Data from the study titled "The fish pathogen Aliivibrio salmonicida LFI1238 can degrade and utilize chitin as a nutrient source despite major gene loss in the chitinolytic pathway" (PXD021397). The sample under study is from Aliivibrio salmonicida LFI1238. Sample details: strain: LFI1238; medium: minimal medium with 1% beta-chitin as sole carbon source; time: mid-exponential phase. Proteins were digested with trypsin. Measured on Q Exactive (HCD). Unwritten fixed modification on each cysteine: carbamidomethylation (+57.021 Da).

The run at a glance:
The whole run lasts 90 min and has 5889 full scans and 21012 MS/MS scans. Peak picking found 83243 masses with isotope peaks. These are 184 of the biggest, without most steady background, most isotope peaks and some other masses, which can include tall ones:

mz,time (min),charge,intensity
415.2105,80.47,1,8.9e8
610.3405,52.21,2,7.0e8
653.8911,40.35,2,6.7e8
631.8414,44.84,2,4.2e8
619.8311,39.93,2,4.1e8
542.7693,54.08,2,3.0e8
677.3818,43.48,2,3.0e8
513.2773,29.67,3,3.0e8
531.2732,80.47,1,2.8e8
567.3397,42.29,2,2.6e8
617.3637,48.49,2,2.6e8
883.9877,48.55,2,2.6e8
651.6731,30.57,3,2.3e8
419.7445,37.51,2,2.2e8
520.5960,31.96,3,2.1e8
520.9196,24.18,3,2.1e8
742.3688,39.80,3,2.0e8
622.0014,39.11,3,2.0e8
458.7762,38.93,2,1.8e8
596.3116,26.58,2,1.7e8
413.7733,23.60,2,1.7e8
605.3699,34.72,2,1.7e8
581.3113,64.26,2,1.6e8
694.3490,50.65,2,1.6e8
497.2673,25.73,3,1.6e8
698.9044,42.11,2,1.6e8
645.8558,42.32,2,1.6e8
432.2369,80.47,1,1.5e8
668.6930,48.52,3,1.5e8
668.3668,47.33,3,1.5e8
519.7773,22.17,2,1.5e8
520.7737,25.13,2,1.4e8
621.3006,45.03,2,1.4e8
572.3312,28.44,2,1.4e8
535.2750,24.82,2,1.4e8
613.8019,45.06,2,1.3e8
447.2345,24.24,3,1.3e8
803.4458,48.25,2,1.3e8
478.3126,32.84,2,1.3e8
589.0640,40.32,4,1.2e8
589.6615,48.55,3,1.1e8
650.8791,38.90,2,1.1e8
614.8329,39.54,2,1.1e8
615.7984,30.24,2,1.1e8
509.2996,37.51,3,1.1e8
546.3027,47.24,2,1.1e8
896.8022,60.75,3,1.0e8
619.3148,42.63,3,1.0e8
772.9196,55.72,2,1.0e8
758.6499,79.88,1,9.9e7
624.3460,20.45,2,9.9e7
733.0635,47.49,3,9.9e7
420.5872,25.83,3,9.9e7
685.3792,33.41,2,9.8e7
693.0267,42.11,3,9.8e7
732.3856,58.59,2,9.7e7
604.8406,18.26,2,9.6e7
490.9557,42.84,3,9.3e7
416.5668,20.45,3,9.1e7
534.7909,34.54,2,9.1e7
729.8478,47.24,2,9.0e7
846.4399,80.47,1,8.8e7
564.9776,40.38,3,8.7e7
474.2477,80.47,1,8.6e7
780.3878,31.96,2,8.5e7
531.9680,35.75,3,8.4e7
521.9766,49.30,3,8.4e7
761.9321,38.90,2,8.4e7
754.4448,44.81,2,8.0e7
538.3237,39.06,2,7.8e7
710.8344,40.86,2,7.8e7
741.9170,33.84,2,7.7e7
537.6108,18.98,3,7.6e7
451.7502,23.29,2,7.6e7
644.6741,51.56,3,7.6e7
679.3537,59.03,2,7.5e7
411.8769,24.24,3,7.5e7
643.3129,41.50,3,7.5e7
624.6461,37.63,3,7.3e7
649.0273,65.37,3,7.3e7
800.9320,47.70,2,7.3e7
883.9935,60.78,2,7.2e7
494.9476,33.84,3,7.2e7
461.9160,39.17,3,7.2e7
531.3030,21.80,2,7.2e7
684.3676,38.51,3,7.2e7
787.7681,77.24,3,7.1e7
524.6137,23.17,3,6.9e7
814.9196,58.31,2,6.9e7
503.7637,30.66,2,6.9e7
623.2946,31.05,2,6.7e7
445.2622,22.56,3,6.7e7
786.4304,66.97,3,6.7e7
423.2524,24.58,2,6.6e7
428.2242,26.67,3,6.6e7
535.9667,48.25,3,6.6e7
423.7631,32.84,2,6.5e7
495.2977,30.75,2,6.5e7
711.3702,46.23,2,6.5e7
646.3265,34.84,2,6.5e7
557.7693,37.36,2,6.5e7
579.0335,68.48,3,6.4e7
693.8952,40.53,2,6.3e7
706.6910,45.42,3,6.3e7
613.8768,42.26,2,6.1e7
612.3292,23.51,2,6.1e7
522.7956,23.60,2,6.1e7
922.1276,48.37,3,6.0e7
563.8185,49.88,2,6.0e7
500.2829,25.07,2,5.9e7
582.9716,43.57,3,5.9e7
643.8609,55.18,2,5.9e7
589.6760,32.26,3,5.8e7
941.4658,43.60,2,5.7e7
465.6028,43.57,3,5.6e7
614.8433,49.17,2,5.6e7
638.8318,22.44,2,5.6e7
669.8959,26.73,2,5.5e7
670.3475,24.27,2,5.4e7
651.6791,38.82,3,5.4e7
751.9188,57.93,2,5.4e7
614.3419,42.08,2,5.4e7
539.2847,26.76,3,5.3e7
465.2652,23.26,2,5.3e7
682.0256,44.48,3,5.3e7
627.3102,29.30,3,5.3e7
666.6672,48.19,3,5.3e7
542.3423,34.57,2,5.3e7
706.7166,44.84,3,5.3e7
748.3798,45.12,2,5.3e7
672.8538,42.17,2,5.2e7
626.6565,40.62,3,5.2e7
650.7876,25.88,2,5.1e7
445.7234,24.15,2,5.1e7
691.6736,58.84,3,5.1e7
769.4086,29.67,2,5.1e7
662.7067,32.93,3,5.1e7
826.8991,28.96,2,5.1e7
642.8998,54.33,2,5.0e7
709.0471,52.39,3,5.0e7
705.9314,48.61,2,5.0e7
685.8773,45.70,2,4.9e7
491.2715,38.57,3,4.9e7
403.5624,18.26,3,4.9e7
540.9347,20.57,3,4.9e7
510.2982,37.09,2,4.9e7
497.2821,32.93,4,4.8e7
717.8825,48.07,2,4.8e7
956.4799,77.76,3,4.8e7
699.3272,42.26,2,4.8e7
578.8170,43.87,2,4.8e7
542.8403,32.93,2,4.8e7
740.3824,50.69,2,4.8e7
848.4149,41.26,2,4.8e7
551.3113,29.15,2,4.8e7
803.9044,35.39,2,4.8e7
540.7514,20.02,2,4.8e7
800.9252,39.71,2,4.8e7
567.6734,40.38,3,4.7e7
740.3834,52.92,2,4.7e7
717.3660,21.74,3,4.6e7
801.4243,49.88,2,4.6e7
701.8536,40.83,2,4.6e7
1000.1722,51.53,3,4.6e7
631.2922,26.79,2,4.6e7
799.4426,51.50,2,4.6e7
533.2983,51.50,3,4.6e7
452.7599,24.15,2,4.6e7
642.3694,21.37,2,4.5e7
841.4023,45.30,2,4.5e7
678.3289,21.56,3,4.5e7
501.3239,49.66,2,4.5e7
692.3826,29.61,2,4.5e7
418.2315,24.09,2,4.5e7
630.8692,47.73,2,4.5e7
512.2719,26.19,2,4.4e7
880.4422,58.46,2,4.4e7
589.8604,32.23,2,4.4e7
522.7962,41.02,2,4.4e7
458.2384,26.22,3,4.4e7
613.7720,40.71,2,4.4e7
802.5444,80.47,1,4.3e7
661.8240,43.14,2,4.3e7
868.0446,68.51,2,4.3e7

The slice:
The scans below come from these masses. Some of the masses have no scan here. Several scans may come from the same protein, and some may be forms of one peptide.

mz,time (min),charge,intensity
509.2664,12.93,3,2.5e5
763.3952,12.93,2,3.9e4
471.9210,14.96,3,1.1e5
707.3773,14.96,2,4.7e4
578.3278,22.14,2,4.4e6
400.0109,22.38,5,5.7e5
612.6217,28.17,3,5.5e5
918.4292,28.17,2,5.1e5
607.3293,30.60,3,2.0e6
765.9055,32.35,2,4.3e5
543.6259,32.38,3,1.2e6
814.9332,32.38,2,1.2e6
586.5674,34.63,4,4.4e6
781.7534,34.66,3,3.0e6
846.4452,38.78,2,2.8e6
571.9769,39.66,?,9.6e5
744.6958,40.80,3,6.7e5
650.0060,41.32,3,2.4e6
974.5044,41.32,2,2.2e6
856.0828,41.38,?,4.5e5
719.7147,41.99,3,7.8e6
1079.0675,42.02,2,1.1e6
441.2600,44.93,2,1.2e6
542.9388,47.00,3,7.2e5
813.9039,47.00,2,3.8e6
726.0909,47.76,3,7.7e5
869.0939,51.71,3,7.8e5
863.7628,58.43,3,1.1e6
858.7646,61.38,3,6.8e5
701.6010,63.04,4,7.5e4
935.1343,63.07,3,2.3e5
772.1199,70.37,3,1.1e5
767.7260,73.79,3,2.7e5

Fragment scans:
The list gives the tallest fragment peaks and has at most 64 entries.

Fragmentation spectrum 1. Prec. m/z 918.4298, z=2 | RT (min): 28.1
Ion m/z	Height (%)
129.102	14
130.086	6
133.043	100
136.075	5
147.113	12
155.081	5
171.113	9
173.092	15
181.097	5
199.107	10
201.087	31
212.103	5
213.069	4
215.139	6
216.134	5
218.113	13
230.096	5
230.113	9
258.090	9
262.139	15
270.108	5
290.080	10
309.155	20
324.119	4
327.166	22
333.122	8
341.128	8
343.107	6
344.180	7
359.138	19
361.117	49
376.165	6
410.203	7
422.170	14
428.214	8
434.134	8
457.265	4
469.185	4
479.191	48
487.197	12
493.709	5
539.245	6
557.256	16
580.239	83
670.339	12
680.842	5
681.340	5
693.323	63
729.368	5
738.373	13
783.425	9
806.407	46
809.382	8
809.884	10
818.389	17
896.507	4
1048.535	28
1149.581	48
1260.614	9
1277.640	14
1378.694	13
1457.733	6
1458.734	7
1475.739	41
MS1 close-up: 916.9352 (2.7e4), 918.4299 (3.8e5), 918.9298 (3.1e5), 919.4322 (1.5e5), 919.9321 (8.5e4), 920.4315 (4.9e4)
Peptide candidates:
- AECPTQTEIIITGCDK: 99%
Peaks accounted for:
imm(C(cam)) 133.043
y5 580.239
y6 693.323
b3 361.117
y10 1149.581
y4 479.191
y7 806.407
y13 1475.739
b2 201.087
y9 1048.535
internal-PTQ 327.166
internal-PTQ-H2O 309.155
internal-CPT 359.138
y14(2+) 818.389
internal-PTQTE 557.256
y2 262.139
a2 173.092
y3 422.170
y1-H2O 129.102
y11 1277.640
y13(2+) 738.373
y12 1378.694
y1 147.113
internal-PTQTEI 670.339
internal-CPTQ 487.197
y14-H2O(2+) 13C 809.884
internal-EC 290.080
internal-PT 199.107
y11-NH3 1260.614
internal-CP 258.090
internal-PT-CO 171.113
internal-TQ 230.113
a3 333.122
internal-PTQT 428.214
internal-CPT-H2O 341.128
y14-H2O(2+) 809.382
internal-TGCD 434.134
internal-TEI 344.180
y13-H2O 13C 1458.734
y1-NH3 130.086
internal-IT 215.139
y13-H2O 1457.733
b3-H2O 343.107
y12-NH3(2+) 681.340
y13-H2O(2+) 729.368
internal-TQ-H2O 212.103
internal-CP-CO 230.096
y12-H2O(2+) 680.842
internal-PT-H2O 181.097
internal-TEII 457.265

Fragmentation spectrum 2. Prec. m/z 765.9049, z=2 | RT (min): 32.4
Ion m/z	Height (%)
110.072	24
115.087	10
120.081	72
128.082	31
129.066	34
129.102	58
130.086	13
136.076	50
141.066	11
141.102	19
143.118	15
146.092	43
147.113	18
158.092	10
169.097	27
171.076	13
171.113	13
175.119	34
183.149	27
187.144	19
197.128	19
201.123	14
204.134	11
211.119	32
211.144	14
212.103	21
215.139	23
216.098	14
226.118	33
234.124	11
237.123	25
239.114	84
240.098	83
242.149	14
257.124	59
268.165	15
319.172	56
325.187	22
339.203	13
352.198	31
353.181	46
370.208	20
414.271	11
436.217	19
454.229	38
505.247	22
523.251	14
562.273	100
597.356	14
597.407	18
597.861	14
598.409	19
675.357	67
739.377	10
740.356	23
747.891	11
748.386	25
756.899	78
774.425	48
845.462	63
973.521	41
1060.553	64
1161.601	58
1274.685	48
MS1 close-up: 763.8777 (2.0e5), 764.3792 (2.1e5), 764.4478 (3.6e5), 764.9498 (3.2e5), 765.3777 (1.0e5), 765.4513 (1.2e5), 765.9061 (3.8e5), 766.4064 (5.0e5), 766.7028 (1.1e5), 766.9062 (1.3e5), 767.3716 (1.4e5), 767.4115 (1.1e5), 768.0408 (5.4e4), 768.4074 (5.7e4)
Peptide candidates:
- QQLTSQAVIGWGSR: 99%
Peaks accounted for:
y5 562.273
b2-H2O 239.114
b2-NH3 240.098
precursor-H2O(2+) 756.899
y6 675.357
y10 1060.553
y8 845.462
b2 257.124
y11 1161.601
y3 319.172
y12 1274.685
y7 774.425
b3-NH3 353.181
y9 973.521
b4-NH3 454.229
y1 175.119
b3-H2O 352.198
b7-NH3 740.356
internal-LT 215.139
y4 505.247
b3 370.208
internal-LT-H2O 197.128
internal-LT-CO 187.144
internal-AV-CO 143.118
internal-QL 242.149
internal-SQ 216.098
internal-AV 171.113
y1-NH3 158.092
b7-H2O 739.377

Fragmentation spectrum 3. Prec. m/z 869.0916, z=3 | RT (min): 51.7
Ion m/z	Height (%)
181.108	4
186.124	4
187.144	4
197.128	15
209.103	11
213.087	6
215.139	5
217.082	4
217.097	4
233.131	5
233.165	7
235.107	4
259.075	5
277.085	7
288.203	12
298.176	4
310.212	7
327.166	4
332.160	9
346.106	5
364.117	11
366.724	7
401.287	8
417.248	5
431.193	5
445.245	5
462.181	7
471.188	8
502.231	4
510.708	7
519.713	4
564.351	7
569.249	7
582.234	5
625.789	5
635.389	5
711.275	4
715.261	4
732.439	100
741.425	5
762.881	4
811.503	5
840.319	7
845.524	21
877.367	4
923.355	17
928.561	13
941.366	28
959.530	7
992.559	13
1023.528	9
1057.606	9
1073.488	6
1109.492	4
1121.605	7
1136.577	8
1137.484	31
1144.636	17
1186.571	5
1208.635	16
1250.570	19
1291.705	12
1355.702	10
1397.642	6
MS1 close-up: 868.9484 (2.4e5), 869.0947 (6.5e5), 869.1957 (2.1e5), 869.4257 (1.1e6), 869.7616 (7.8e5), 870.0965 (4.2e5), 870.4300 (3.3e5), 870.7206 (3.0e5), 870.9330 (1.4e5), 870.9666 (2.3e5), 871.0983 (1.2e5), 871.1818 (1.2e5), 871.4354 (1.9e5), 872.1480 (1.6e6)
Peptide candidates:
- HAPEM[+15.9949]EETPVLFSEM[+15.9949]LPAYILR: 99%
Peaks accounted for:
y6 732.439
b10 1137.484
b8 941.366
y7 845.524
b11 1250.570
y10-CH4SO 1144.636
b8-H2O 923.355
y10 1208.635
internal-PV 197.128
y8 992.559
y8-CH4SO 928.561
y11-CH4SO 1291.705
y2 288.203
internal-SEM[+15.9949] 364.117
b2 209.103
y11 1355.702
internal-PAY 332.160
y9-CH4SO 1057.606
y3 401.287
b8(2+) 471.188
b8-H2O(2+) 462.181
b7 840.319
y4 564.351
b10(2+) 569.249
internal-EM[+15.9949] 277.085
internal-PVL 310.212
y9 1121.605
b9-H2O(2+) 510.708
y6(2+) 366.724
b12 1397.642
b10-CH4SO 1073.488
b5 582.234
b11(2+) 625.789
internal-EM[+15.9949]-H2O 259.075
b11-CH4SO 1186.571
internal-SEM[+15.9949]-H2O 346.106
y5 635.389
internal-LPAY 445.245
b8-CH4SO 877.367
a2 181.108
b6 711.275
internal-FS-H2O 217.097
internal-FS 235.107
a10 1109.492
internal-SE 217.082
internal-TPV 298.176
b9(2+) 519.713

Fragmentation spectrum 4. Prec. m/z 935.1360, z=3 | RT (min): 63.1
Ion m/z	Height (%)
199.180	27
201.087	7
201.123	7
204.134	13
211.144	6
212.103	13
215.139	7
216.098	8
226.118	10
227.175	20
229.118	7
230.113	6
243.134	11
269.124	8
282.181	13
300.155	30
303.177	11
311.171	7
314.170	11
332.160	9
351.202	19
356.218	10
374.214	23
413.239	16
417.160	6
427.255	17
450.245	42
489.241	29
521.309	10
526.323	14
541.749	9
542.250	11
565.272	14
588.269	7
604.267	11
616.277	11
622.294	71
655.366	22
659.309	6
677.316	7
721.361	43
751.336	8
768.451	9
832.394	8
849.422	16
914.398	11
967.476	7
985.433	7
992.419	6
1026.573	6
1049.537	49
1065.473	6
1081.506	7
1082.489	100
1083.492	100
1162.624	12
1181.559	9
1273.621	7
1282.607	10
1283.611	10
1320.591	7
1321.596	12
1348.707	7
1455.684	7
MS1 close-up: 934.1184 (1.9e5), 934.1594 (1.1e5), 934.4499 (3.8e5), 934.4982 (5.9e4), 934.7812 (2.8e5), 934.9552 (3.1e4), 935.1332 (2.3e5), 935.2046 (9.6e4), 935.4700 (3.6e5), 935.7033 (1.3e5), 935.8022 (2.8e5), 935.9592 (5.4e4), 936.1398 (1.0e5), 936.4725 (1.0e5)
Peptide candidates:
- LIEAVELGEQNGSDWLLSQVGDFQR: 99%
Peaks accounted for:
y5 622.294
y9 1049.537
y6 721.361
y3 450.245
internal-EAV 300.155
a2 199.180
b6 655.366
b2 227.175
b4 427.255
y7 849.422
internal-IEAV 413.239
y4 565.272
b5 526.323
y10 1162.624
internal-IEA 314.170
y2 303.177
b3 356.218
b7 768.451
y7-NH3 832.394
y11 1348.707
b14 1455.684

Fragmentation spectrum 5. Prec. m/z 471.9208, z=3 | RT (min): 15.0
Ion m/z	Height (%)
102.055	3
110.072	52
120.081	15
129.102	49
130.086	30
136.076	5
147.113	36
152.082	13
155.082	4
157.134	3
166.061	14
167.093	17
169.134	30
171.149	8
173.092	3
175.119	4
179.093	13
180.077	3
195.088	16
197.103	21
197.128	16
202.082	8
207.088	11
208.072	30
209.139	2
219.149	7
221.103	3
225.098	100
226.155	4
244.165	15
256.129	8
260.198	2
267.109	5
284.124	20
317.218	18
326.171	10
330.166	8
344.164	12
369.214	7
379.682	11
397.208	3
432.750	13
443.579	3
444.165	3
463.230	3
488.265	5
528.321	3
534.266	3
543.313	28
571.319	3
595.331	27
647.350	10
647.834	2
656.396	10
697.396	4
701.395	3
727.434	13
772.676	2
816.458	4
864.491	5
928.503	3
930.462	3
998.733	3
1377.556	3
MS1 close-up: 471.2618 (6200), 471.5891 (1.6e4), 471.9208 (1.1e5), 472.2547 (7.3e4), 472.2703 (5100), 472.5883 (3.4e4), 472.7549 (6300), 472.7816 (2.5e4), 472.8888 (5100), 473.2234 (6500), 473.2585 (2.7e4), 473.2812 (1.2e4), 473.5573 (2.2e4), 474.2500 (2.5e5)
Peptide candidates:
- SHPVEHALPEGIK: 99%
Peaks accounted for:
b2 225.098
imm(H) 110.072
y1-H2O 129.102
y1 147.113
internal-PV-CO 169.134
y1-NH3 130.086
y5 543.313
y11(2+) 595.331
a2 197.103
internal-PEG 284.124
y3 317.218
internal-PV 197.128
y8(2+) 432.750
y7 727.434
b6(2+) 344.164
b2-H2O 207.088
b7(2+) 379.682
y6 656.396
internal-PVEHAL 647.350
internal-PVE 326.171
y8 864.491
internal-EH 267.109
y9-H2O(2+) 488.265
internal-HPVE 463.230
imm(E) 102.055
internal-PVEHA 534.266
internal-LPEG 397.208
y2 260.198

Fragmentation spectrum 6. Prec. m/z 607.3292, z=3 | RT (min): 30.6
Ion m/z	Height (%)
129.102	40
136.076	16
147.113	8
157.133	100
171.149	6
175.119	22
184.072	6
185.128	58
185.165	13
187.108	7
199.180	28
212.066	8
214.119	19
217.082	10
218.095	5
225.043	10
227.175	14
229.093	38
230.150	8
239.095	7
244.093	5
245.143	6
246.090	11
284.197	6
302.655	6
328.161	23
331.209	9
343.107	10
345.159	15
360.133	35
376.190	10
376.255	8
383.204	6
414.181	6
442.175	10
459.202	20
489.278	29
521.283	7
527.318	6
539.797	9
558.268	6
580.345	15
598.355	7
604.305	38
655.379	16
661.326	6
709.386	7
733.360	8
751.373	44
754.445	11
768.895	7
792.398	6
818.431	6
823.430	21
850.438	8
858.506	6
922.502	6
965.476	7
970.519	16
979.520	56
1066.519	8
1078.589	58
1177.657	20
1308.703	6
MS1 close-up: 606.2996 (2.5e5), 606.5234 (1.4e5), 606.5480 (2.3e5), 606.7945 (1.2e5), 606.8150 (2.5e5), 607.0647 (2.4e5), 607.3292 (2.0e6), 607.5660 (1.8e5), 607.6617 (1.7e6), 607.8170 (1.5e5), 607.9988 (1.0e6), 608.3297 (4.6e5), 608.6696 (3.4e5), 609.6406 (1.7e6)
Peptide candidates:
- ALVNNMVVGVNEGFTKK: 99%
Peaks accounted for:
a2 157.133
b2 185.128
y10 1078.589
y9 979.520
y1-H2O 129.102
internal-NNM 360.133
internal-VNN 328.161
y7 823.430
internal-VNNM 459.202
y11 1177.657
y5 580.345
internal-NMV 345.159
y10(2+) 539.797
y3 376.255
y1 147.113
y14(2+) 768.895
y6 709.386
y8 922.502
y12 1308.703
y15(2+) 818.431
b3 284.197

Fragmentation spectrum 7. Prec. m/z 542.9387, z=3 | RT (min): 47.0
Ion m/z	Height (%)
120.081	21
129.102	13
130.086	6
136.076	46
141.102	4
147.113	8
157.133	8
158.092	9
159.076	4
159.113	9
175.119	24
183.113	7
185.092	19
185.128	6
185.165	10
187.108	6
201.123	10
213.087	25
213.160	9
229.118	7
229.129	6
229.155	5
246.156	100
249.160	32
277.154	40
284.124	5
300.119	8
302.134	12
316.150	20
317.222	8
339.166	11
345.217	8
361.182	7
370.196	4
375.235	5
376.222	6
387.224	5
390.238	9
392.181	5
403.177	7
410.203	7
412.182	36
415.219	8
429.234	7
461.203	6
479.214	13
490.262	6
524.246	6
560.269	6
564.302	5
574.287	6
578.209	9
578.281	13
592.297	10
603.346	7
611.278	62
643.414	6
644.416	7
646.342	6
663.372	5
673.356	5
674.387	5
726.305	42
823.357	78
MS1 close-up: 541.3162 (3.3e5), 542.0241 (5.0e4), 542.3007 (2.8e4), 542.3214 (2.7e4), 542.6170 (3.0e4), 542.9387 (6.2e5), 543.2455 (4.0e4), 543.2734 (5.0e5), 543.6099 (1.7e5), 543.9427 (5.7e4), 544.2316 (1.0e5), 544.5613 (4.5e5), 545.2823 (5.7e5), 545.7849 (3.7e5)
Peptide candidates:
- YLVSDLIPDSYDAR: 99%
Peaks accounted for:
y2 246.156
y7 823.357
y5 611.278
imm(Y) 136.076
y6 726.305
b2 277.154
y7(2+) 412.182
a2 249.160
internal-PD 213.087
y1 175.119
internal-SDL 316.150
internal-PD-CO 185.092
b5 578.281
internal-VSD 302.134
internal-LV-CO 185.165
internal-DL-CO 201.123
internal-VS-CO 159.113
internal-LV 213.160
internal-PDSYD 578.209
y1-NH3 158.092
internal-LVSD 415.219
internal-PDS 300.119
internal-SDLI 429.234
y7-H2O(2+) 403.177
internal-DL 229.118
y3 361.182
b3 376.222
b5-H2O 560.269
internal-VS 187.108
y4 524.246
y2-NH3 229.129
internal-VSD-H2O 284.124
b6-H2O 673.356

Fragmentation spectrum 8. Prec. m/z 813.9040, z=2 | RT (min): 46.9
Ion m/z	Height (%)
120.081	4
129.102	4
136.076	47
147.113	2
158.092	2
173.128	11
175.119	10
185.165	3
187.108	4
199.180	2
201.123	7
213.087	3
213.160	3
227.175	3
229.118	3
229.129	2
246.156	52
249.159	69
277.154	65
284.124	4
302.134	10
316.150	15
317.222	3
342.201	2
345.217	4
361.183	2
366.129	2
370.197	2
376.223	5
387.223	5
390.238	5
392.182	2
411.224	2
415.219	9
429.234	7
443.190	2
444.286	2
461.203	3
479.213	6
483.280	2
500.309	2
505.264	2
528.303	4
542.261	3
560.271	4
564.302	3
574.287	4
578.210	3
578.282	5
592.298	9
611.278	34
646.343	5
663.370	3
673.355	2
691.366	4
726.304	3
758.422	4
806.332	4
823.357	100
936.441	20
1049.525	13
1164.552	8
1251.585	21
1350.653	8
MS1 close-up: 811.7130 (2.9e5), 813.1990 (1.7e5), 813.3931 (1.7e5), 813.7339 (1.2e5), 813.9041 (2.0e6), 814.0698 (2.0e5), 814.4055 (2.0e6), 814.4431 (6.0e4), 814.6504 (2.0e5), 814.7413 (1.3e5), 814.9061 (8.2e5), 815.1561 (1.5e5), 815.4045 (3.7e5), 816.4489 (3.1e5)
The same neutral mass as scan 7, at another charge and at about the same time. Shared peaks include that scan's b3, b5, y1, y2, y3, y5, y6 and y7.
Peptide candidates:
- YLVSDLIPDSYDAR: 99%
Peaks accounted for:
y7 823.357
a2 249.159
b2 277.154
y2 246.156
imm(Y) 136.076
y5 611.278
y11 1251.585
y8 936.441
internal-SDL 316.150
y9 1049.525
internal-VSD 302.134
y1 175.119
internal-LVSD 415.219
y12 1350.653
y10 1164.552
internal-SDLI 429.234
internal-DL-CO 201.123
b5 578.282
b3 376.223
internal-VSD-H2O 284.124
b5-H2O 560.271
internal-VS 187.108
b6 691.366
y7-NH3 806.332
internal-LV 213.160
y6 726.304
internal-LV-CO 185.165
a6 663.370
internal-DL 229.118
internal-PDSYD 578.210
internal-PD 213.087
internal-LI 227.175
b6-H2O 673.355
y2-NH3 229.129
y1-NH3 158.092
y3 361.183
internal-DLI 342.201
internal-DSY 366.129
internal-LI-CO 199.180

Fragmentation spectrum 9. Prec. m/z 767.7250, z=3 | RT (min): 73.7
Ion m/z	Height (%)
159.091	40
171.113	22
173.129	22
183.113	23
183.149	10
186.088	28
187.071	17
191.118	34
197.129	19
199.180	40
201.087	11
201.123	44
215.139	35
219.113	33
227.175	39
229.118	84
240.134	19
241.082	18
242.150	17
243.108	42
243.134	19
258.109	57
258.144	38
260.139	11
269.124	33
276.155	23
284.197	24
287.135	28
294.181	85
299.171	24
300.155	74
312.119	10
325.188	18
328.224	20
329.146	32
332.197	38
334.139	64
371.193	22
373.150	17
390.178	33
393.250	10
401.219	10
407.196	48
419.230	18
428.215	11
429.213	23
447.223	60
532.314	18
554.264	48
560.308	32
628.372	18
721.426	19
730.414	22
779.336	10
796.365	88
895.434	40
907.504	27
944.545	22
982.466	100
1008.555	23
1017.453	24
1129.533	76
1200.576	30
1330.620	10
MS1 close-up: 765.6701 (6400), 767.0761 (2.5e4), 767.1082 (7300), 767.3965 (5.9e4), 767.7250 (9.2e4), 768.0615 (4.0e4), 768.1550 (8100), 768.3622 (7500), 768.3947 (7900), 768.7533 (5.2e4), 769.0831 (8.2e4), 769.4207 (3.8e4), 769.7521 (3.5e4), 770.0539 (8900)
Peptide candidates: unknown
Several fragments fit a peptide of similar m/z: LDAFLLGLQEAFSVNQFMEK (3+, m/z 767.39): b2 229.118, y2 276.155, b3 300.155, y3 407.196, b4 447.223, y4 554.264, b5 560.308, b7 730.414, y6 796.365, y7 895.434, y8 982.466, y9 1129.533, y10 1200.576

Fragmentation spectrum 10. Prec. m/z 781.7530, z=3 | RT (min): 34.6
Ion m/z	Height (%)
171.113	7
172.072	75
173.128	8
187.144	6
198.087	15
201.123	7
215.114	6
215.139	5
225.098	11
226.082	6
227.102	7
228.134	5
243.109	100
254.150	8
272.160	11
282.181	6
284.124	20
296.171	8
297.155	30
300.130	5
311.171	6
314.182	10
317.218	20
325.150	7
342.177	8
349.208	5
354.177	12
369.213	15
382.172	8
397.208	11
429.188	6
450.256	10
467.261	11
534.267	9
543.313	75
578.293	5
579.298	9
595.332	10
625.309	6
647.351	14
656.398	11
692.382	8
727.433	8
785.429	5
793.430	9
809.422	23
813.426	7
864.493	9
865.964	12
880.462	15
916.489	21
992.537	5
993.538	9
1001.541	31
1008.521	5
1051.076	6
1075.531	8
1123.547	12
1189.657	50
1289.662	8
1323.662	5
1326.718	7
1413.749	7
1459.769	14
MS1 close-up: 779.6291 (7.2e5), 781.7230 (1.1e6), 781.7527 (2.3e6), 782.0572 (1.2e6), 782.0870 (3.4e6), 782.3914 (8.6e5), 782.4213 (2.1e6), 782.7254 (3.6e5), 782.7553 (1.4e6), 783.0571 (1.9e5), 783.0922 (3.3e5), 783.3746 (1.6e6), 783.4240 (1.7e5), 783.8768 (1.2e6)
Relative to scan 5, this peptide measures about 929.50 Da heavier. The peaks in common include that scan's y3, y5, y6, y7, y8 and y11(2+).
Peptide candidates:
- GNAVGLTLGFSHPVEHALPEGIK: 99%
Peaks accounted for:
b3 243.109
b2 172.072
y5 543.313
y11 1189.657
y19(2+) 1001.541
y15(2+) 809.422
y17(2+) 916.489
internal-PEG 284.124
y3 317.218
internal-PVEHAL 647.351
y16(2+) 865.964
y5(2+) 272.160
b3-H2O 225.098
internal-LPEG 397.208
y6 656.398
a4 314.182
y11(2+) 595.332
y9 993.538
y8 864.493
internal-PVEHA 534.267
b5-NH3 382.172
y7 727.433
b4 342.177
internal-PE 227.102
y12 1326.718
internal-AV 171.113
b4-NH3 325.150
y13 1413.749
internal-GFSH 429.188
y20(2+) 1051.076
b3-NH3 226.082
a3 215.114
internal-ALP 282.181
internal-LT-CO 187.144
internal-AVG 228.134
internal-LT 215.139
y19-H2O(2+) 992.537

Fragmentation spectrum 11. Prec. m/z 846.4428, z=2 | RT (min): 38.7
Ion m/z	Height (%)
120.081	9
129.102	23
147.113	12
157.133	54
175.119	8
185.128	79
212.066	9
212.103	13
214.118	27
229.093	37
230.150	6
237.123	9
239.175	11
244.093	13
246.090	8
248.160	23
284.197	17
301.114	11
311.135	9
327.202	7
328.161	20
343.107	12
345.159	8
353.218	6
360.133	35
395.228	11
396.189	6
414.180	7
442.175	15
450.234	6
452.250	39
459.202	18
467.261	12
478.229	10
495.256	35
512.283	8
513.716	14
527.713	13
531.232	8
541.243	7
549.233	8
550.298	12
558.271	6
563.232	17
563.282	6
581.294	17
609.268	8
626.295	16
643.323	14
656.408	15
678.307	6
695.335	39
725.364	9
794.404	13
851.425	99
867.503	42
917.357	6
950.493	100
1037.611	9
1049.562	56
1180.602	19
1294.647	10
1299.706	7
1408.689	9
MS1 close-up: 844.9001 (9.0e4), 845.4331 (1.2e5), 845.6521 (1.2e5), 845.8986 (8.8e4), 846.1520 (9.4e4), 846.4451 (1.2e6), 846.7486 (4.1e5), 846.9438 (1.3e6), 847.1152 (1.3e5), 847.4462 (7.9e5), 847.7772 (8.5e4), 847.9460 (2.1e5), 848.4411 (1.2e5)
Relative to scan 6, this peptide measures about 128.09 Da lighter. Recurring here: that scan's b2, b3 and y1. Moved by the same mass: scan 6's y3 to 248.160 (y2 here), y5 to 452.250 (y4 here), y6 to 581.294 (y5 here), y7 to 695.335 (y6 here), y8 to 794.404 (y7 here).
Peptide candidates:
- ALVNNMVVGVNEGFTK: 99%
Peaks accounted for:
y9 950.493
y8 851.425
b2 185.128
y10 1049.562
a2 157.133
y4 452.250
y6 695.335
internal-NN 229.093
b5-NH3 495.256
internal-NNM 360.133
internal-VN 214.118
y1-H2O 129.102
y2 248.160
internal-VNN 328.161
y11 1180.602
internal-VNNM 459.202
b3 284.197
y5 581.294
b6-NH3 626.295
b6 643.323
internal-NE 244.093
y7 794.404
y1 147.113
internal-NEG 301.114
y3 395.228
y12 1294.647
y13 1408.689
imm(F) 120.081
b7-NH3 725.364
b5 512.283
internal-NMV 345.159
internal-NM 246.090
internal-LVN 327.202
y6-NH3 678.307
y2-H2O 230.150
y5-H2O 563.282

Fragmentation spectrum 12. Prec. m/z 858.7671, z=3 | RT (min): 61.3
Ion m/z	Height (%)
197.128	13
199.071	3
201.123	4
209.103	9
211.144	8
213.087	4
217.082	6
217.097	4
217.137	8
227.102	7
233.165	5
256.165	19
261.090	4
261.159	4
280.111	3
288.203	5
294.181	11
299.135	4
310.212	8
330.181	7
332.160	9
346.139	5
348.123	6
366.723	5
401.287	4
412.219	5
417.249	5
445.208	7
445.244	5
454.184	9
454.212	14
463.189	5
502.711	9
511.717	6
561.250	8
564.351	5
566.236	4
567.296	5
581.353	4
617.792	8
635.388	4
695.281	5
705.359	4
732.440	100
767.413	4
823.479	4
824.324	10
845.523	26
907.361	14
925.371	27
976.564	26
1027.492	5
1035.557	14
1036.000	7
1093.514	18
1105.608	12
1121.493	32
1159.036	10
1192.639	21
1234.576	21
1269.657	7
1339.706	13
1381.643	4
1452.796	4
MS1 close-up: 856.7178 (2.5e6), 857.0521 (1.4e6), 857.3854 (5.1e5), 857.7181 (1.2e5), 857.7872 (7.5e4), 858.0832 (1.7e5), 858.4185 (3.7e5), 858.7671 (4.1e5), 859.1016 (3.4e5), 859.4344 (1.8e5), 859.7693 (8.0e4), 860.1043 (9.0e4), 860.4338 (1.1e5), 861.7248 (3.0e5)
Peptide candidates:
- HAPEMEETPVLFSEMLPAYILR at M+1: 99%
Peaks accounted for:
y6 732.440
b10 1121.493
b8 925.371
y8 976.564
y7 845.523
y10 1192.639
b11 1234.576
b8-H2O 907.361
y11 1339.706
internal-PV 197.128
y9 1105.608
b7 824.324
b9-H2O(2+) 502.711
b2 209.103
internal-PAY 332.160
b8-H2O(2+) 454.184
internal-LP 211.144
b11(2+) 617.792
internal-PVL 310.212
b10(2+) 561.250
internal-PE 227.102
internal-SE 217.082
internal-SEM 348.123
b9(2+) 511.717
y4 564.351
y2 288.203
internal-LPAY 445.244
b6 695.281
b8(2+) 463.189
internal-LF-CO 233.165
y6(2+) 366.723
y3 401.287
internal-LF 261.159
b5 566.236
internal-EM 261.090
y5 635.388
b12 1381.643
y12 1452.796
internal-SE-H2O 199.071

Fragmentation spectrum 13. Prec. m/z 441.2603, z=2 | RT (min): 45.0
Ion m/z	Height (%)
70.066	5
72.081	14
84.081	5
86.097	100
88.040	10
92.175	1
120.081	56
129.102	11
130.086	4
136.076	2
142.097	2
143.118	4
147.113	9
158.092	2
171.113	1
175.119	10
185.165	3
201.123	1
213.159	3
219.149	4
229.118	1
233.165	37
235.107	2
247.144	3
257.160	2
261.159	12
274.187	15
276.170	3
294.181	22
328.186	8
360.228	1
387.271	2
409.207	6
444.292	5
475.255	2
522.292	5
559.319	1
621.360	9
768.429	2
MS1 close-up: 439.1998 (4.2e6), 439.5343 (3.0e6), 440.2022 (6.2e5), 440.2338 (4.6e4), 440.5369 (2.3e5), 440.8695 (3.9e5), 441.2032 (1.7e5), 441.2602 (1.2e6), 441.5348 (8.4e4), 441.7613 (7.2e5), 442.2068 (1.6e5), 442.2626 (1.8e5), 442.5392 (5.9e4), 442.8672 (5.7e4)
Peptide candidates:
- LFVLDFK: 99%
Peaks accounted for:
imm(L/I) 86.097
imm(F) 120.081
a2 233.165
y2 294.181
imm(V) 72.081
b2 261.159
y1-H2O 129.102
imm(D) 88.040
y1 147.113
y5 621.360
internal-VLD 328.186
y3 409.207
imm(K-NH3) 84.081
y4 522.292
internal-FV-CO 219.149
y1-NH3 130.086
internal-VL-CO 185.165
internal-FV 247.144
y2-H2O 276.170
internal-VL 213.159
internal-FVLD 475.255
y6 768.429
internal-LD-CO 201.123
internal-LD 229.118
b3 360.228

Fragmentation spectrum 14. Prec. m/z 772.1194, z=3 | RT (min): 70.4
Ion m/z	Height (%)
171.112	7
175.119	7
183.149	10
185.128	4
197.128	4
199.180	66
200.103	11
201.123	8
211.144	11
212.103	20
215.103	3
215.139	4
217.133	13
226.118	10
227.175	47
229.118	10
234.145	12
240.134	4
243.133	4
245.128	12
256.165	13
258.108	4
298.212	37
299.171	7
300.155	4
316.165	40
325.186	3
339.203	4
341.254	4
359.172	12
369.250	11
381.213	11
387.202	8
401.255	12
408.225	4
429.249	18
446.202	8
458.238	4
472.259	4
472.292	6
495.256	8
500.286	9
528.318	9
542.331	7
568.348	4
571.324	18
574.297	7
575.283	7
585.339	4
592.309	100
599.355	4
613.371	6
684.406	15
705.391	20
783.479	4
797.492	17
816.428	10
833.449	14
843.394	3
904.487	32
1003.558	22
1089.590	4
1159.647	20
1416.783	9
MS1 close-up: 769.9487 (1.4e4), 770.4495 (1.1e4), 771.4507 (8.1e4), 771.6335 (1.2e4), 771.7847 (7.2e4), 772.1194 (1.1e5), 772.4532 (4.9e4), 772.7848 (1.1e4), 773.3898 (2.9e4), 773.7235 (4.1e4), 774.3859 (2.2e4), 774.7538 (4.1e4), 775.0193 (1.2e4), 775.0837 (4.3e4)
Peptide candidates:
- IIAAPFAIVGSIGVVAQLPNFSK at M+2: 99%
Peaks accounted for:
y5 592.309
a2 199.180
b2 227.175
internal-APF 316.165
b3 298.212
y8 904.487
y9 1003.558
y6 705.391
internal-PN 212.103
y11 1159.647
internal-PFAI 429.249
y11-H2O(2+) 571.324
b8 797.492
b7 684.406
y7 833.449
internal-PF-CO 217.133
internal-IAA 256.165
internal-PF 245.128
internal-PNF 359.172
y2 234.145
y3 381.213
internal-AQ 200.103
b4 369.250
internal-LP 211.144
y7-NH3 816.428
internal-LP-CO 183.149
internal-PFAIV 528.318
y14 1416.783
internal-PNFS 446.202
internal-AAPF 387.202
internal-SI 201.123
y4 495.256
internal-VAQ 299.171
internal-IG 171.112
y5-NH3 575.283
y5-H2O 574.297
b6 613.371
internal-IA 185.128
internal-QLP 339.203
internal-AAP 240.134
y7-H2O(2+) 408.225
a4 341.254
internal-PFAIVG 585.339
internal-LPNF 472.259
internal-LPN 325.186

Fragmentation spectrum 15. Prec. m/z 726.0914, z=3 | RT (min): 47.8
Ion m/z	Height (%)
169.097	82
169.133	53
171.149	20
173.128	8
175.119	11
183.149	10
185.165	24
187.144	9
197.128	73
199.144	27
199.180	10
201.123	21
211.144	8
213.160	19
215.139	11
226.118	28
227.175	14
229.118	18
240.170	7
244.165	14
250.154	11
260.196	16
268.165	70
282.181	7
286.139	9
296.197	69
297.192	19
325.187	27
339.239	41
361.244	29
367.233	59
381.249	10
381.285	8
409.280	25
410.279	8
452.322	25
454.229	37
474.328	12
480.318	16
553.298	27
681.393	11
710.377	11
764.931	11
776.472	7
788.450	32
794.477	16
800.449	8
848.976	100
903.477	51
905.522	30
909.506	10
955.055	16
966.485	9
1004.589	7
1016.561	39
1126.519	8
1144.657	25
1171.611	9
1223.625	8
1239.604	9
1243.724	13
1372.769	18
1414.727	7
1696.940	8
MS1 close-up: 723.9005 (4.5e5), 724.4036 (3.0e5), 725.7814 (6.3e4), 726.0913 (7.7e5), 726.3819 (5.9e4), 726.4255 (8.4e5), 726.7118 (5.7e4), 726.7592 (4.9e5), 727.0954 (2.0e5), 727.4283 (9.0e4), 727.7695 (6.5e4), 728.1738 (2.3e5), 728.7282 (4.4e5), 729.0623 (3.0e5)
Peptide candidates:
- APVVLPAGVEVKLN[+0.9840]GQEITIK: 99%
Peaks accounted for:
y16(2+) 848.976
b2 169.097
internal-PV 197.128
b3 268.165
internal-PVV 296.197
b4 367.233
internal-PV-CO 169.133
y8 903.477
a4 339.239
y9 1016.561
internal-PAGVE 454.229
y7 788.450
y17(2+) 905.522
y3 361.244
internal-PAG 226.118
internal-PAGV 325.187
internal-PAGVEV 553.298
internal-VV 199.144
internal-PVVL 409.280
a5 452.322
y10 1144.657
internal-VL-CO 185.165
internal-VE-CO 201.123
internal-VV-CO 171.149
internal-VL 213.160
internal-VE 229.118
y12 1372.769
b5 480.318
y2 260.196
y18(2+) 955.055
y11 1243.724
y4 474.328
y14(2+) 764.931
internal-IT 215.139
b3-H2O 250.154
internal-VLPA 381.249
internal-LP-CO 183.149
internal-GVE 286.139
internal-IT-CO 187.144
y16 1696.940
internal-LP 211.144
y15(2+) 800.449
a3 240.170
internal-LPA 282.181
y19(2+) 1004.589

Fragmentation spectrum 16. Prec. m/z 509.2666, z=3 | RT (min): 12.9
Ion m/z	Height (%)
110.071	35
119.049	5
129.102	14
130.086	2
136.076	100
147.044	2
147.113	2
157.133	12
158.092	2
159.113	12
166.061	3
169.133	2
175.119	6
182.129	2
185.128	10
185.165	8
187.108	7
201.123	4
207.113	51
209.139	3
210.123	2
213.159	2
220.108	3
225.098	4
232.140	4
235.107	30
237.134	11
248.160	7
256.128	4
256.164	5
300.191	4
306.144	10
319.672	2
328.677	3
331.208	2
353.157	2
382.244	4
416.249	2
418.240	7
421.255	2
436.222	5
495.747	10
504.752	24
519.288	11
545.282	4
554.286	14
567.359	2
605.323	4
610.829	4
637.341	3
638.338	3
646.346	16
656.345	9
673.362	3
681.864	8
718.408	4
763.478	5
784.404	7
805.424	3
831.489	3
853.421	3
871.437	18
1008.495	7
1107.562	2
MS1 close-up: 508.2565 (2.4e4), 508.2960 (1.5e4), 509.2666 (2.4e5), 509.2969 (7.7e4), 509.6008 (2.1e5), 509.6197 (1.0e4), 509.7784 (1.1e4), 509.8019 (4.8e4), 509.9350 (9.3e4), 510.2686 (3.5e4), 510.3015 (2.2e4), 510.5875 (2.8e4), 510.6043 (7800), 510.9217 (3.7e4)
Peptide candidates:
- YAAIVHSQHTSVGR: 99%
Peaks accounted for:
imm(Y) 136.076
a2 207.113
imm(H) 110.071
b2 235.107
y9(2+) 504.752
y8 871.437
y12(2+) 646.346
y10(2+) 554.286
internal-SV-CO 159.113
internal-AI-CO 157.133
y5 519.288
internal-VH 237.134
b3 306.144
b9-NH3(2+) 495.747
internal-AI 185.128
y6 656.345
y13(2+) 681.864
internal-IV-CO 185.165
y9 1008.495
internal-SV 187.108
y7 784.404
y4 418.240
y1 175.119
y8(2+) 436.222
internal-AAI 256.164
y11(2+) 610.829
y10-H2O(2+) 545.282
internal-HS 225.098
y2 232.140
y6-H2O 638.338
y6(2+) 328.677
b6-H2O 637.341
b8-NH3 853.421
internal-VH-CO 209.139
y1-NH3 158.092
internal-AIVH 421.255
internal-HSQ 353.157
internal-IV 213.159
y10 1107.562
y3 331.208
y6-H2O(2+) 319.672

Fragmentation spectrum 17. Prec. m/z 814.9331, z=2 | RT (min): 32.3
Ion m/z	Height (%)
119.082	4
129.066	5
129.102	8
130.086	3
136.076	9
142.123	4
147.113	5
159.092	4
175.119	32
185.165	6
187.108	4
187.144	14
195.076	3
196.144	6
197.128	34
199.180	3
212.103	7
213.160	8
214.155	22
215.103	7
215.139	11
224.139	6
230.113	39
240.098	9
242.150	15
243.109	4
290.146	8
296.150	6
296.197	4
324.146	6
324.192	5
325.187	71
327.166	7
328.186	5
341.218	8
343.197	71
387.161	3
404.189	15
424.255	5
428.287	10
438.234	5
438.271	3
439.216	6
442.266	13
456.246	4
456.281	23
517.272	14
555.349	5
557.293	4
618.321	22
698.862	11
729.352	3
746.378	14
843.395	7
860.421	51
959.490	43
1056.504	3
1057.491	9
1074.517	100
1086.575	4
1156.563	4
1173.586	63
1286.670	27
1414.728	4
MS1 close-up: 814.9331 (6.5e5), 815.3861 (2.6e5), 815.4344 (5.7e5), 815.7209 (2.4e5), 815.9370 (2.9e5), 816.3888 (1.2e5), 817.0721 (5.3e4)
Peptide candidates:
- ITQLVDVNQTLNDR: 99%
Peaks accounted for:
y9 1074.517
b3-H2O 325.187
b3 343.197
y10 1173.586
y7 860.421
y8 959.490
internal-TQ 230.113
b2-H2O 197.128
y1 175.119
y11 1286.670
b4 456.281
internal-QL-CO 214.155
y5 618.321
internal-QL 242.150
y3 404.189
y4 517.272
y6 746.378
a2 187.144
internal-TQLV 442.266
y12-H2O(2+) 698.862
b2 215.139
a4 428.287
y9-NH3 1057.491
internal-LV 213.160
internal-QLV 341.218
y2 290.146
y7-NH3 843.395
internal-TQ-H2O 212.103
internal-VD 215.103
internal-LV-CO 185.165
internal-LVD 328.186
b5 555.349
y12 1414.728
internal-QLVD 456.246
internal-VD-CO 187.108
internal-NQ 243.109
y10-NH3 1156.563
y6-NH3 729.352
y3-NH3 387.161
y9-H2O 1056.504
b4-H2O 438.271

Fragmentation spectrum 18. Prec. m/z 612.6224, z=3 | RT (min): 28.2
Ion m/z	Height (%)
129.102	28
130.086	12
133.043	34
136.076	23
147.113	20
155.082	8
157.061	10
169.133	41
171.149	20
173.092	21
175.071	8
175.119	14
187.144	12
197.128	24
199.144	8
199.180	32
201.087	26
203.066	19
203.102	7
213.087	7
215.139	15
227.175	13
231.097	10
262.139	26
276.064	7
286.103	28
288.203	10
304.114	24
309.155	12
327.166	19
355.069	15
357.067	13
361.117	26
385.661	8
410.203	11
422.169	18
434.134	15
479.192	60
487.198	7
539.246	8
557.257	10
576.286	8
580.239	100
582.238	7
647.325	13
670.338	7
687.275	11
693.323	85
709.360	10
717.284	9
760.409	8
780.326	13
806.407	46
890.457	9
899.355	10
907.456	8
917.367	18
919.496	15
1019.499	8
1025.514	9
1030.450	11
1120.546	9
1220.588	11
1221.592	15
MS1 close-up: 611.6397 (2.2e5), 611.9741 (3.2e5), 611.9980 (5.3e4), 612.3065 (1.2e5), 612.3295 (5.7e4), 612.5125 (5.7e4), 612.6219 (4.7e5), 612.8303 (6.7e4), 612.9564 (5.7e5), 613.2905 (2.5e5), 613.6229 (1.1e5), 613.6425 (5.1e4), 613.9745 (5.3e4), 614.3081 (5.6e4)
Same neutral mass as scan 1, in a different charge state and at about the same time. Recurring here: that scan's b3, y1, y2, y3, y4, y5, y6 and y7.
Peptide candidates:
- AECPTQTEIIITGCDK: 99%
Peaks accounted for:
y5 580.239
y6 693.323
y4 479.192
y7 806.407
imm(C(cam)) 133.043
internal-II-CO 199.180
y1-H2O 129.102
b3 361.117
b2 201.087
y2 262.139
internal-IT-H2O 197.128
a2 173.092
y1 147.113
internal-PTQ 327.166
b8 917.367
y3 422.169
internal-IT 215.139
y8 919.496
internal-TGCD 434.134
internal-II 227.175
internal-IT-CO 187.144
y1-NH3 130.086
internal-PTQ-H2O 309.155
b6 687.275
b9 1030.450
y4-H2O(2+) 231.097
b8-H2O 899.355
internal-PTQTE 557.257
internal-CD 276.064
internal-CPTQ 487.198
internal-PTQTEI 670.338
Likely interfering peptide: SDTLPVTTEEIAYHTR (3+, m/z 611.64): y1 175.119, b2 203.066, b3 304.114, y4 576.286, y5 647.325, y6 760.409, y10 1220.588

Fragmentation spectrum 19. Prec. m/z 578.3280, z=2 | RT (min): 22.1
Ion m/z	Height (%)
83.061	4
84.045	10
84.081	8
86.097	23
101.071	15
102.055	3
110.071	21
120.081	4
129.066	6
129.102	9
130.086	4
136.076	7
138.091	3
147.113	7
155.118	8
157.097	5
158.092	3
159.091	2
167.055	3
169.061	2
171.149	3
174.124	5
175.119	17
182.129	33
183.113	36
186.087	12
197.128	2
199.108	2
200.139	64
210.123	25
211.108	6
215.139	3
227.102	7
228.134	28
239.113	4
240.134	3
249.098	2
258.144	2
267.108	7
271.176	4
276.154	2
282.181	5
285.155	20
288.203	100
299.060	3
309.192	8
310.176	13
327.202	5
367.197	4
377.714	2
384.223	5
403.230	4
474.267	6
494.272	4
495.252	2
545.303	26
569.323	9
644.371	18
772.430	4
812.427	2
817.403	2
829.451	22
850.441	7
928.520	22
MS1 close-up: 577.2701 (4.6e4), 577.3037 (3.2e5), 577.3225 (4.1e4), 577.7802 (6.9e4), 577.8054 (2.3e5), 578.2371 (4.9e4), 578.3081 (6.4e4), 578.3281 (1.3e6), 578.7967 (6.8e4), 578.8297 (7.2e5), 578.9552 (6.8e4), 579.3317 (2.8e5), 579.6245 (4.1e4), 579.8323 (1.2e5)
Peptide candidates:
- QVVGQVAADIR: 99%
Peaks accounted for:
y2 288.203
a2 200.139
b2 228.134
y5 545.303
b2-H2O 210.123
imm(L/I) 86.097
y8 829.451
y9 928.520
internal-VGQ 285.155
y6 644.371
y1 175.119
a1 101.071
b3-NH3 310.176
internal-GQ 186.087
imm(Q-NH3) 84.045
internal-VG-CO 129.102
precursor-H2O(2+) 569.323
b3-H2O 309.192
b9-H2O 850.441
y4 474.267
b2-NH3 211.108
internal-VG 157.097
b3 327.202
b4 384.223
b4-NH3 367.197
y7 772.430
y3 403.230
y2-NH3 271.176
b5-H2O 494.272
y1-NH3 158.092
y8-NH3 812.427
y7-H2O(2+) 377.714
b5-NH3 495.252

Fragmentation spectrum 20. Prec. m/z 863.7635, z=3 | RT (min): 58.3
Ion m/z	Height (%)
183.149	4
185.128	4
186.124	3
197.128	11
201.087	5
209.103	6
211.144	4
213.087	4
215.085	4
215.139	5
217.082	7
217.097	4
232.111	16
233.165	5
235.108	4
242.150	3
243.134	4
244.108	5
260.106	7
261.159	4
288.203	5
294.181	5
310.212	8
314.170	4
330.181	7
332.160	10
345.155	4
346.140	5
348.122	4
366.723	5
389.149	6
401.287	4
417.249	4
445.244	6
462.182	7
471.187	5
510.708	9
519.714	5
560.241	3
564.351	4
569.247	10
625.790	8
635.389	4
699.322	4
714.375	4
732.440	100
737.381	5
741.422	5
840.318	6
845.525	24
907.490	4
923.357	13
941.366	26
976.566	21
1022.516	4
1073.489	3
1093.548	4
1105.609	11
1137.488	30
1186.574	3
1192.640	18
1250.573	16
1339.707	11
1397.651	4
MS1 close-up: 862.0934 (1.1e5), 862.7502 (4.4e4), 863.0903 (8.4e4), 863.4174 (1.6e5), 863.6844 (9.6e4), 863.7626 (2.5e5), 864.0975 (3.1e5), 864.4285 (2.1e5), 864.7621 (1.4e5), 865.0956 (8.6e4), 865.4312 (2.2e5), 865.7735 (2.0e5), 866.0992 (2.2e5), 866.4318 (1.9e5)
Relative to scan 3, this peptide measures about 15.98 Da lighter. The peaks in common include scan 3's b12, y2, y3, y4, y5, y6, y6(2+) and y7. Shifted by that mass: that scan's y8 to 976.566, y9 to 1105.609, y10 to 1192.640, y11 to 1339.707.
Peptide candidates:
- HAPEM[+15.9949]EETPVLFSEMLPAYILR: 99%
Peaks accounted for:
y6 732.440
b10 1137.488
b8 941.366
y7 845.525
y8 976.566
y10 1192.640
b11 1250.573
b8-H2O 923.357
y9 1105.609
y11 1339.707
internal-PV 197.128
internal-PAY 332.160
b10(2+) 569.247
b9-H2O(2+) 510.708
b11(2+) 625.790
internal-PVL 310.212
b8-H2O(2+) 462.182
internal-SE 217.082
b2 209.103
internal-LPAY 445.244
b7 840.318
y2 288.203
b8(2+) 471.187
y6(2+) 366.723
b9(2+) 519.714
internal-LF-CO 233.165
internal-LP-CO 183.149
internal-FS-H2O 217.097
internal-FS 235.108
y4 564.351
y5 635.389
internal-LF 261.159
b12 1397.651
y3 401.287
b12(2+) 699.322
internal-LP 211.144
internal-SEM 348.122
b10-CH4SO 1073.489
b10-H2O(2+) 560.241
b11-CH4SO 1186.574

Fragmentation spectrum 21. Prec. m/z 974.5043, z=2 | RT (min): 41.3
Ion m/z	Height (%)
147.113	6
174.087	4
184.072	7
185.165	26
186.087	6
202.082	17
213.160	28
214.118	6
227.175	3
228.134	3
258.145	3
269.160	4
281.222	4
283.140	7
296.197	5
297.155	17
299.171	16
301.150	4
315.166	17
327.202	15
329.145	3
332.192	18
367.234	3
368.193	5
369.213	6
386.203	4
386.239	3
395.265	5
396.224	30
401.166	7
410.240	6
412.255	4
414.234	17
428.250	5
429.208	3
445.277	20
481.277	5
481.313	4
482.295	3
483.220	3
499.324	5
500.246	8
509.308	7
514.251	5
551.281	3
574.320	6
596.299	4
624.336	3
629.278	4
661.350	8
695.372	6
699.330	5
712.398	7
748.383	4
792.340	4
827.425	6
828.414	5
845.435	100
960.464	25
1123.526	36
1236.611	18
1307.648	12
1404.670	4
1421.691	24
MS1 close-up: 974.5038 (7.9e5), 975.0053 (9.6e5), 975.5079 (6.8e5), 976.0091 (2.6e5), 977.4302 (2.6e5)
Peptide candidates:
- LVNSINALYDPSSELGQK: 99%
Peaks accounted for:
y8 845.435
y10 1123.526
b4-H2O 396.224
b2 213.160
a2 185.165
y9 960.464
y13 1421.691
y4 445.277
y3 332.192
y11 1236.611
y3-NH3 315.166
b4 414.234
internal-NS 202.082
internal-INA 299.171
b3 327.202
y12 1307.648
y6 661.350
b7 712.398
b5-H2O 509.308
internal-PSSE 401.166
internal-NS-H2O 184.072
internal-VNS-H2O 283.140
y8-H2O 827.425
b7-NH3 695.372
y5 574.320
y1 147.113
internal-NA 186.087
internal-VN 214.118
internal-PSSEL 514.251
y4-NH3 428.250
y8-NH3 828.414
y7 748.383
internal-VNS 301.150
internal-NS-CO 174.087
y13-NH3 1404.670
internal-SINA 386.203
internal-INAL 412.255
a4 386.239
b6-NH3 624.336
internal-NSIN 429.208
y2-NH3 258.145
internal-IN 228.134

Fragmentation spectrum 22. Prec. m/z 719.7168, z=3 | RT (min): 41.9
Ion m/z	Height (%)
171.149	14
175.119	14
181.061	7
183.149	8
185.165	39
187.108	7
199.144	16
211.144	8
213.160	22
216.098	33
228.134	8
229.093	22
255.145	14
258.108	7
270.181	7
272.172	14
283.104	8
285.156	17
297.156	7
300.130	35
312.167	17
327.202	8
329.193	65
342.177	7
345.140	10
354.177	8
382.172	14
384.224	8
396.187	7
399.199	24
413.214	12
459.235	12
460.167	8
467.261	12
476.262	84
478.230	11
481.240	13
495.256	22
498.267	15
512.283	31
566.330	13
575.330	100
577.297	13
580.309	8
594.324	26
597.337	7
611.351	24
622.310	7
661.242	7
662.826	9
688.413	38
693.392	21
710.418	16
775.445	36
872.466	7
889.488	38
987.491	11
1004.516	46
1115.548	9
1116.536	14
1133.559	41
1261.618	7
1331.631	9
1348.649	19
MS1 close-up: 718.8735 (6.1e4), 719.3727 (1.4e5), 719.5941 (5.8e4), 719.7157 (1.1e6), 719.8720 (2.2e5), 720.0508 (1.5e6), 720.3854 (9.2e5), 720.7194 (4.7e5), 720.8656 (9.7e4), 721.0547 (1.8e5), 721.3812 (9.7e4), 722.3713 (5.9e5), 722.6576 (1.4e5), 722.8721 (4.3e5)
Peptide candidates:
- VLNNAVVVSQEDNSIVFGPR: 99%
Peaks accounted for:
y5 575.330
y4 476.262
y3 329.193
y9 1004.516
y10 1133.559
a2 185.165
y8 889.488
y6 688.413
y7 775.445
internal-NNA 300.130
internal-SQ 216.098
b5 512.283
b6-NH3 594.324
internal-NNAV 399.199
b6 611.351
internal-NN 229.093
b2 213.160
b5-NH3 495.256
b7-NH3 693.392
y12 1348.649
y3-NH3 312.167
internal-NAV 285.156
internal-VV 199.144
b7 710.418
internal-VV-CO 171.149
y2 272.172
y1 175.119
y10-NH3 1116.536
y2-NH3 255.145
y4-NH3 459.235
internal-LNNA 413.214
y9-NH3 987.491
internal-SQE 345.140
y12-NH3 1331.631
y10-H2O 1115.548
b3 327.202
internal-NAVV 384.224
internal-LN 228.134
internal-SQED 460.167
internal-LNN 342.177
y11 1261.618
y11-H2O(2+) 622.310
internal-QE 258.108
internal-VS 187.108
y8-NH3 872.466
internal-AVV 270.181

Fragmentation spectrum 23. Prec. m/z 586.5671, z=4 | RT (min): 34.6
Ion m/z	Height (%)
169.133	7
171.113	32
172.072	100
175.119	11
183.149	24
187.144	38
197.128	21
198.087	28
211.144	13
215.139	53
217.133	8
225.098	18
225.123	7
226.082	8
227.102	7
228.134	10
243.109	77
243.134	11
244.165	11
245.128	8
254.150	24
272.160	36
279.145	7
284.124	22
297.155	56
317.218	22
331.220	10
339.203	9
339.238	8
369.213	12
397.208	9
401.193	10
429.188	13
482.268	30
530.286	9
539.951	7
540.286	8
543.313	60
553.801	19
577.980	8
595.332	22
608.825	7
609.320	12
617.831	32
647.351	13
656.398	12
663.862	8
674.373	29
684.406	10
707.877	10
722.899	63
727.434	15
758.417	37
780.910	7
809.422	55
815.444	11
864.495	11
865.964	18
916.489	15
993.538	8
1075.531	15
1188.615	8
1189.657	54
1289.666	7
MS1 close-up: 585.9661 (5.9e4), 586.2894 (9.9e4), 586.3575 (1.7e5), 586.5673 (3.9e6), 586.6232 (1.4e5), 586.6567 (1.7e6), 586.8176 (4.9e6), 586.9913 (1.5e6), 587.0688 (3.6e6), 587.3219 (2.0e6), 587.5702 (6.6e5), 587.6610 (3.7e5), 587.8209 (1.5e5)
Same neutral mass as scan 10, at another charge and at about the same time. The peaks in common include that scan's y7, y8, y9, y11, y11(2+), y15(2+), y16(2+) and y17(2+).
Peptide candidates:
- GNAVGLTLGFSHPVEHALPEGIK: 99%
Peaks accounted for:
b2 172.072
b3 243.109
y5 543.313
y15(2+) 809.422
y11 1189.657
internal-LT 215.139
internal-LT-CO 187.144
y5(2+) 272.160
internal-AV 171.113
internal-LP-CO 183.149
y11(2+) 595.332
internal-PEG 284.124
y3 317.218
internal-PV 197.128
y16(2+) 865.964
b3-H2O 225.098
y17(2+) 916.489
y7 727.434
internal-LP 211.144
internal-GFSH 429.188
internal-PVEHAL 647.351
y6 656.398
y8 864.495
internal-AVG 228.134
internal-LPEG 397.208
b3-NH3 226.082
y9 993.538
y12(2+) 663.862
y15(3+) 13C 540.286
internal-PE 227.102
y14(2+) 780.910
internal-PV-CO 169.133
y15(3+) 539.951

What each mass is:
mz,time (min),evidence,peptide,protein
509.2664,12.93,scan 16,YAAIVHSQHTSVGR,Exported protein (B6EHY9)
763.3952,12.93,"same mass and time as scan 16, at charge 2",YAAIVHSQHTSVGR,Exported protein (B6EHY9)
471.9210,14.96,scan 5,SHPVEHALPEGIK,rplF
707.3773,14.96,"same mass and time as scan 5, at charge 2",SHPVEHALPEGIK,rplF
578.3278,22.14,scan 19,QVVGQVAADIR,rplF
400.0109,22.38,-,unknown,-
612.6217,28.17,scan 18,AECPTQTEIIITGCDK,rplF
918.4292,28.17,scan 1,AECPTQTEIIITGCDK,rplF
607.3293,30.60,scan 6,ALVNNMVVGVNEGFTKK,rplF
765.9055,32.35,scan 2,QQLTSQAVIGWGSR,Exported protein (B6EHY9)
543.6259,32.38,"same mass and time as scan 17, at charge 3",ITQLVDVNQTLNDR,Exported protein (B6EHY9)
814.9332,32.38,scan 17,ITQLVDVNQTLNDR,Exported protein (B6EHY9)
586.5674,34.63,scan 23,GNAVGLTLGFSHPVEHALPEGIK,rplF
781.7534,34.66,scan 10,GNAVGLTLGFSHPVEHALPEGIK,rplF
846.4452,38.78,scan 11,ALVNNMVVGVNEGFTK,rplF
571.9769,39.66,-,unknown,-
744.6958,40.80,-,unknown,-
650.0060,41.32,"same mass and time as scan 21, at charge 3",LVNSINALYDPSSELGQK,Exported protein (B6EHY9)
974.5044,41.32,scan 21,LVNSINALYDPSSELGQK,Exported protein (B6EHY9)
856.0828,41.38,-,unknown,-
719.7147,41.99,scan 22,VLNNAVVVSQEDNSIVFGPR,rplF
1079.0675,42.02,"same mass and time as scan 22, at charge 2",VLNNAVVVSQEDNSIVFGPR,rplF
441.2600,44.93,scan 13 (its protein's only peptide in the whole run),LFVLDFK,sohB (rests on one peptide)
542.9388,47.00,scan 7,YLVSDLIPDSYDAR,Exported protein (B6EHY9)
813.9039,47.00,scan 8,YLVSDLIPDSYDAR,Exported protein (B6EHY9)
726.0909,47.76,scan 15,APVVLPAGVEVKLN[+0.9840]GQEITIK,rplF
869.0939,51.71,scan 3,HAPEM[+15.9949]EETPVLFSEM[+15.9949]LPAYILR,Exported protein (B6EHY9)
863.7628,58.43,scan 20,HAPEM[+15.9949]EETPVLFSEMLPAYILR,Exported protein (B6EHY9)
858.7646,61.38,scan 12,HAPEMEETPVLFSEMLPAYILR at M+1,Exported protein (B6EHY9)
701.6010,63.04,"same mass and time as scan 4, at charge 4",LIEAVELGEQNGSDWLLSQVGDFQR,Exported protein (B6EHY9)
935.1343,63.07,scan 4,LIEAVELGEQNGSDWLLSQVGDFQR,Exported protein (B6EHY9)
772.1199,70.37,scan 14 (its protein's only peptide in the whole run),IIAAPFAIVGSIGVVAQLPNFSK at M+2,sohB (rests on one peptide)
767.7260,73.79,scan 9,unknown,-

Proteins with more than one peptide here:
- Scans 1, 5, 6, 10, 11, 15, 18, 19, 22 and 23: 8 peptides of Large ribosomal subunit protein uL6 (rplF, B6EPU0). These scans cover residues 7-27, 36-55, 70-86 and 100-149 of its 177 residues.
- Scans 2, 3, 4, 7, 8, 12, 16, 17, 20 and 21: 7 peptides of Exported protein (VSAL_I0883, B6EHY9). These scans cover residues 684-790 and 831-844 of its 863 residues.
- Scans 13 and 14: 2 peptides of Probable protease SohB (sohB, B6EJI3). These scans cover residues 107-113 and 194-216 of its 353 residues.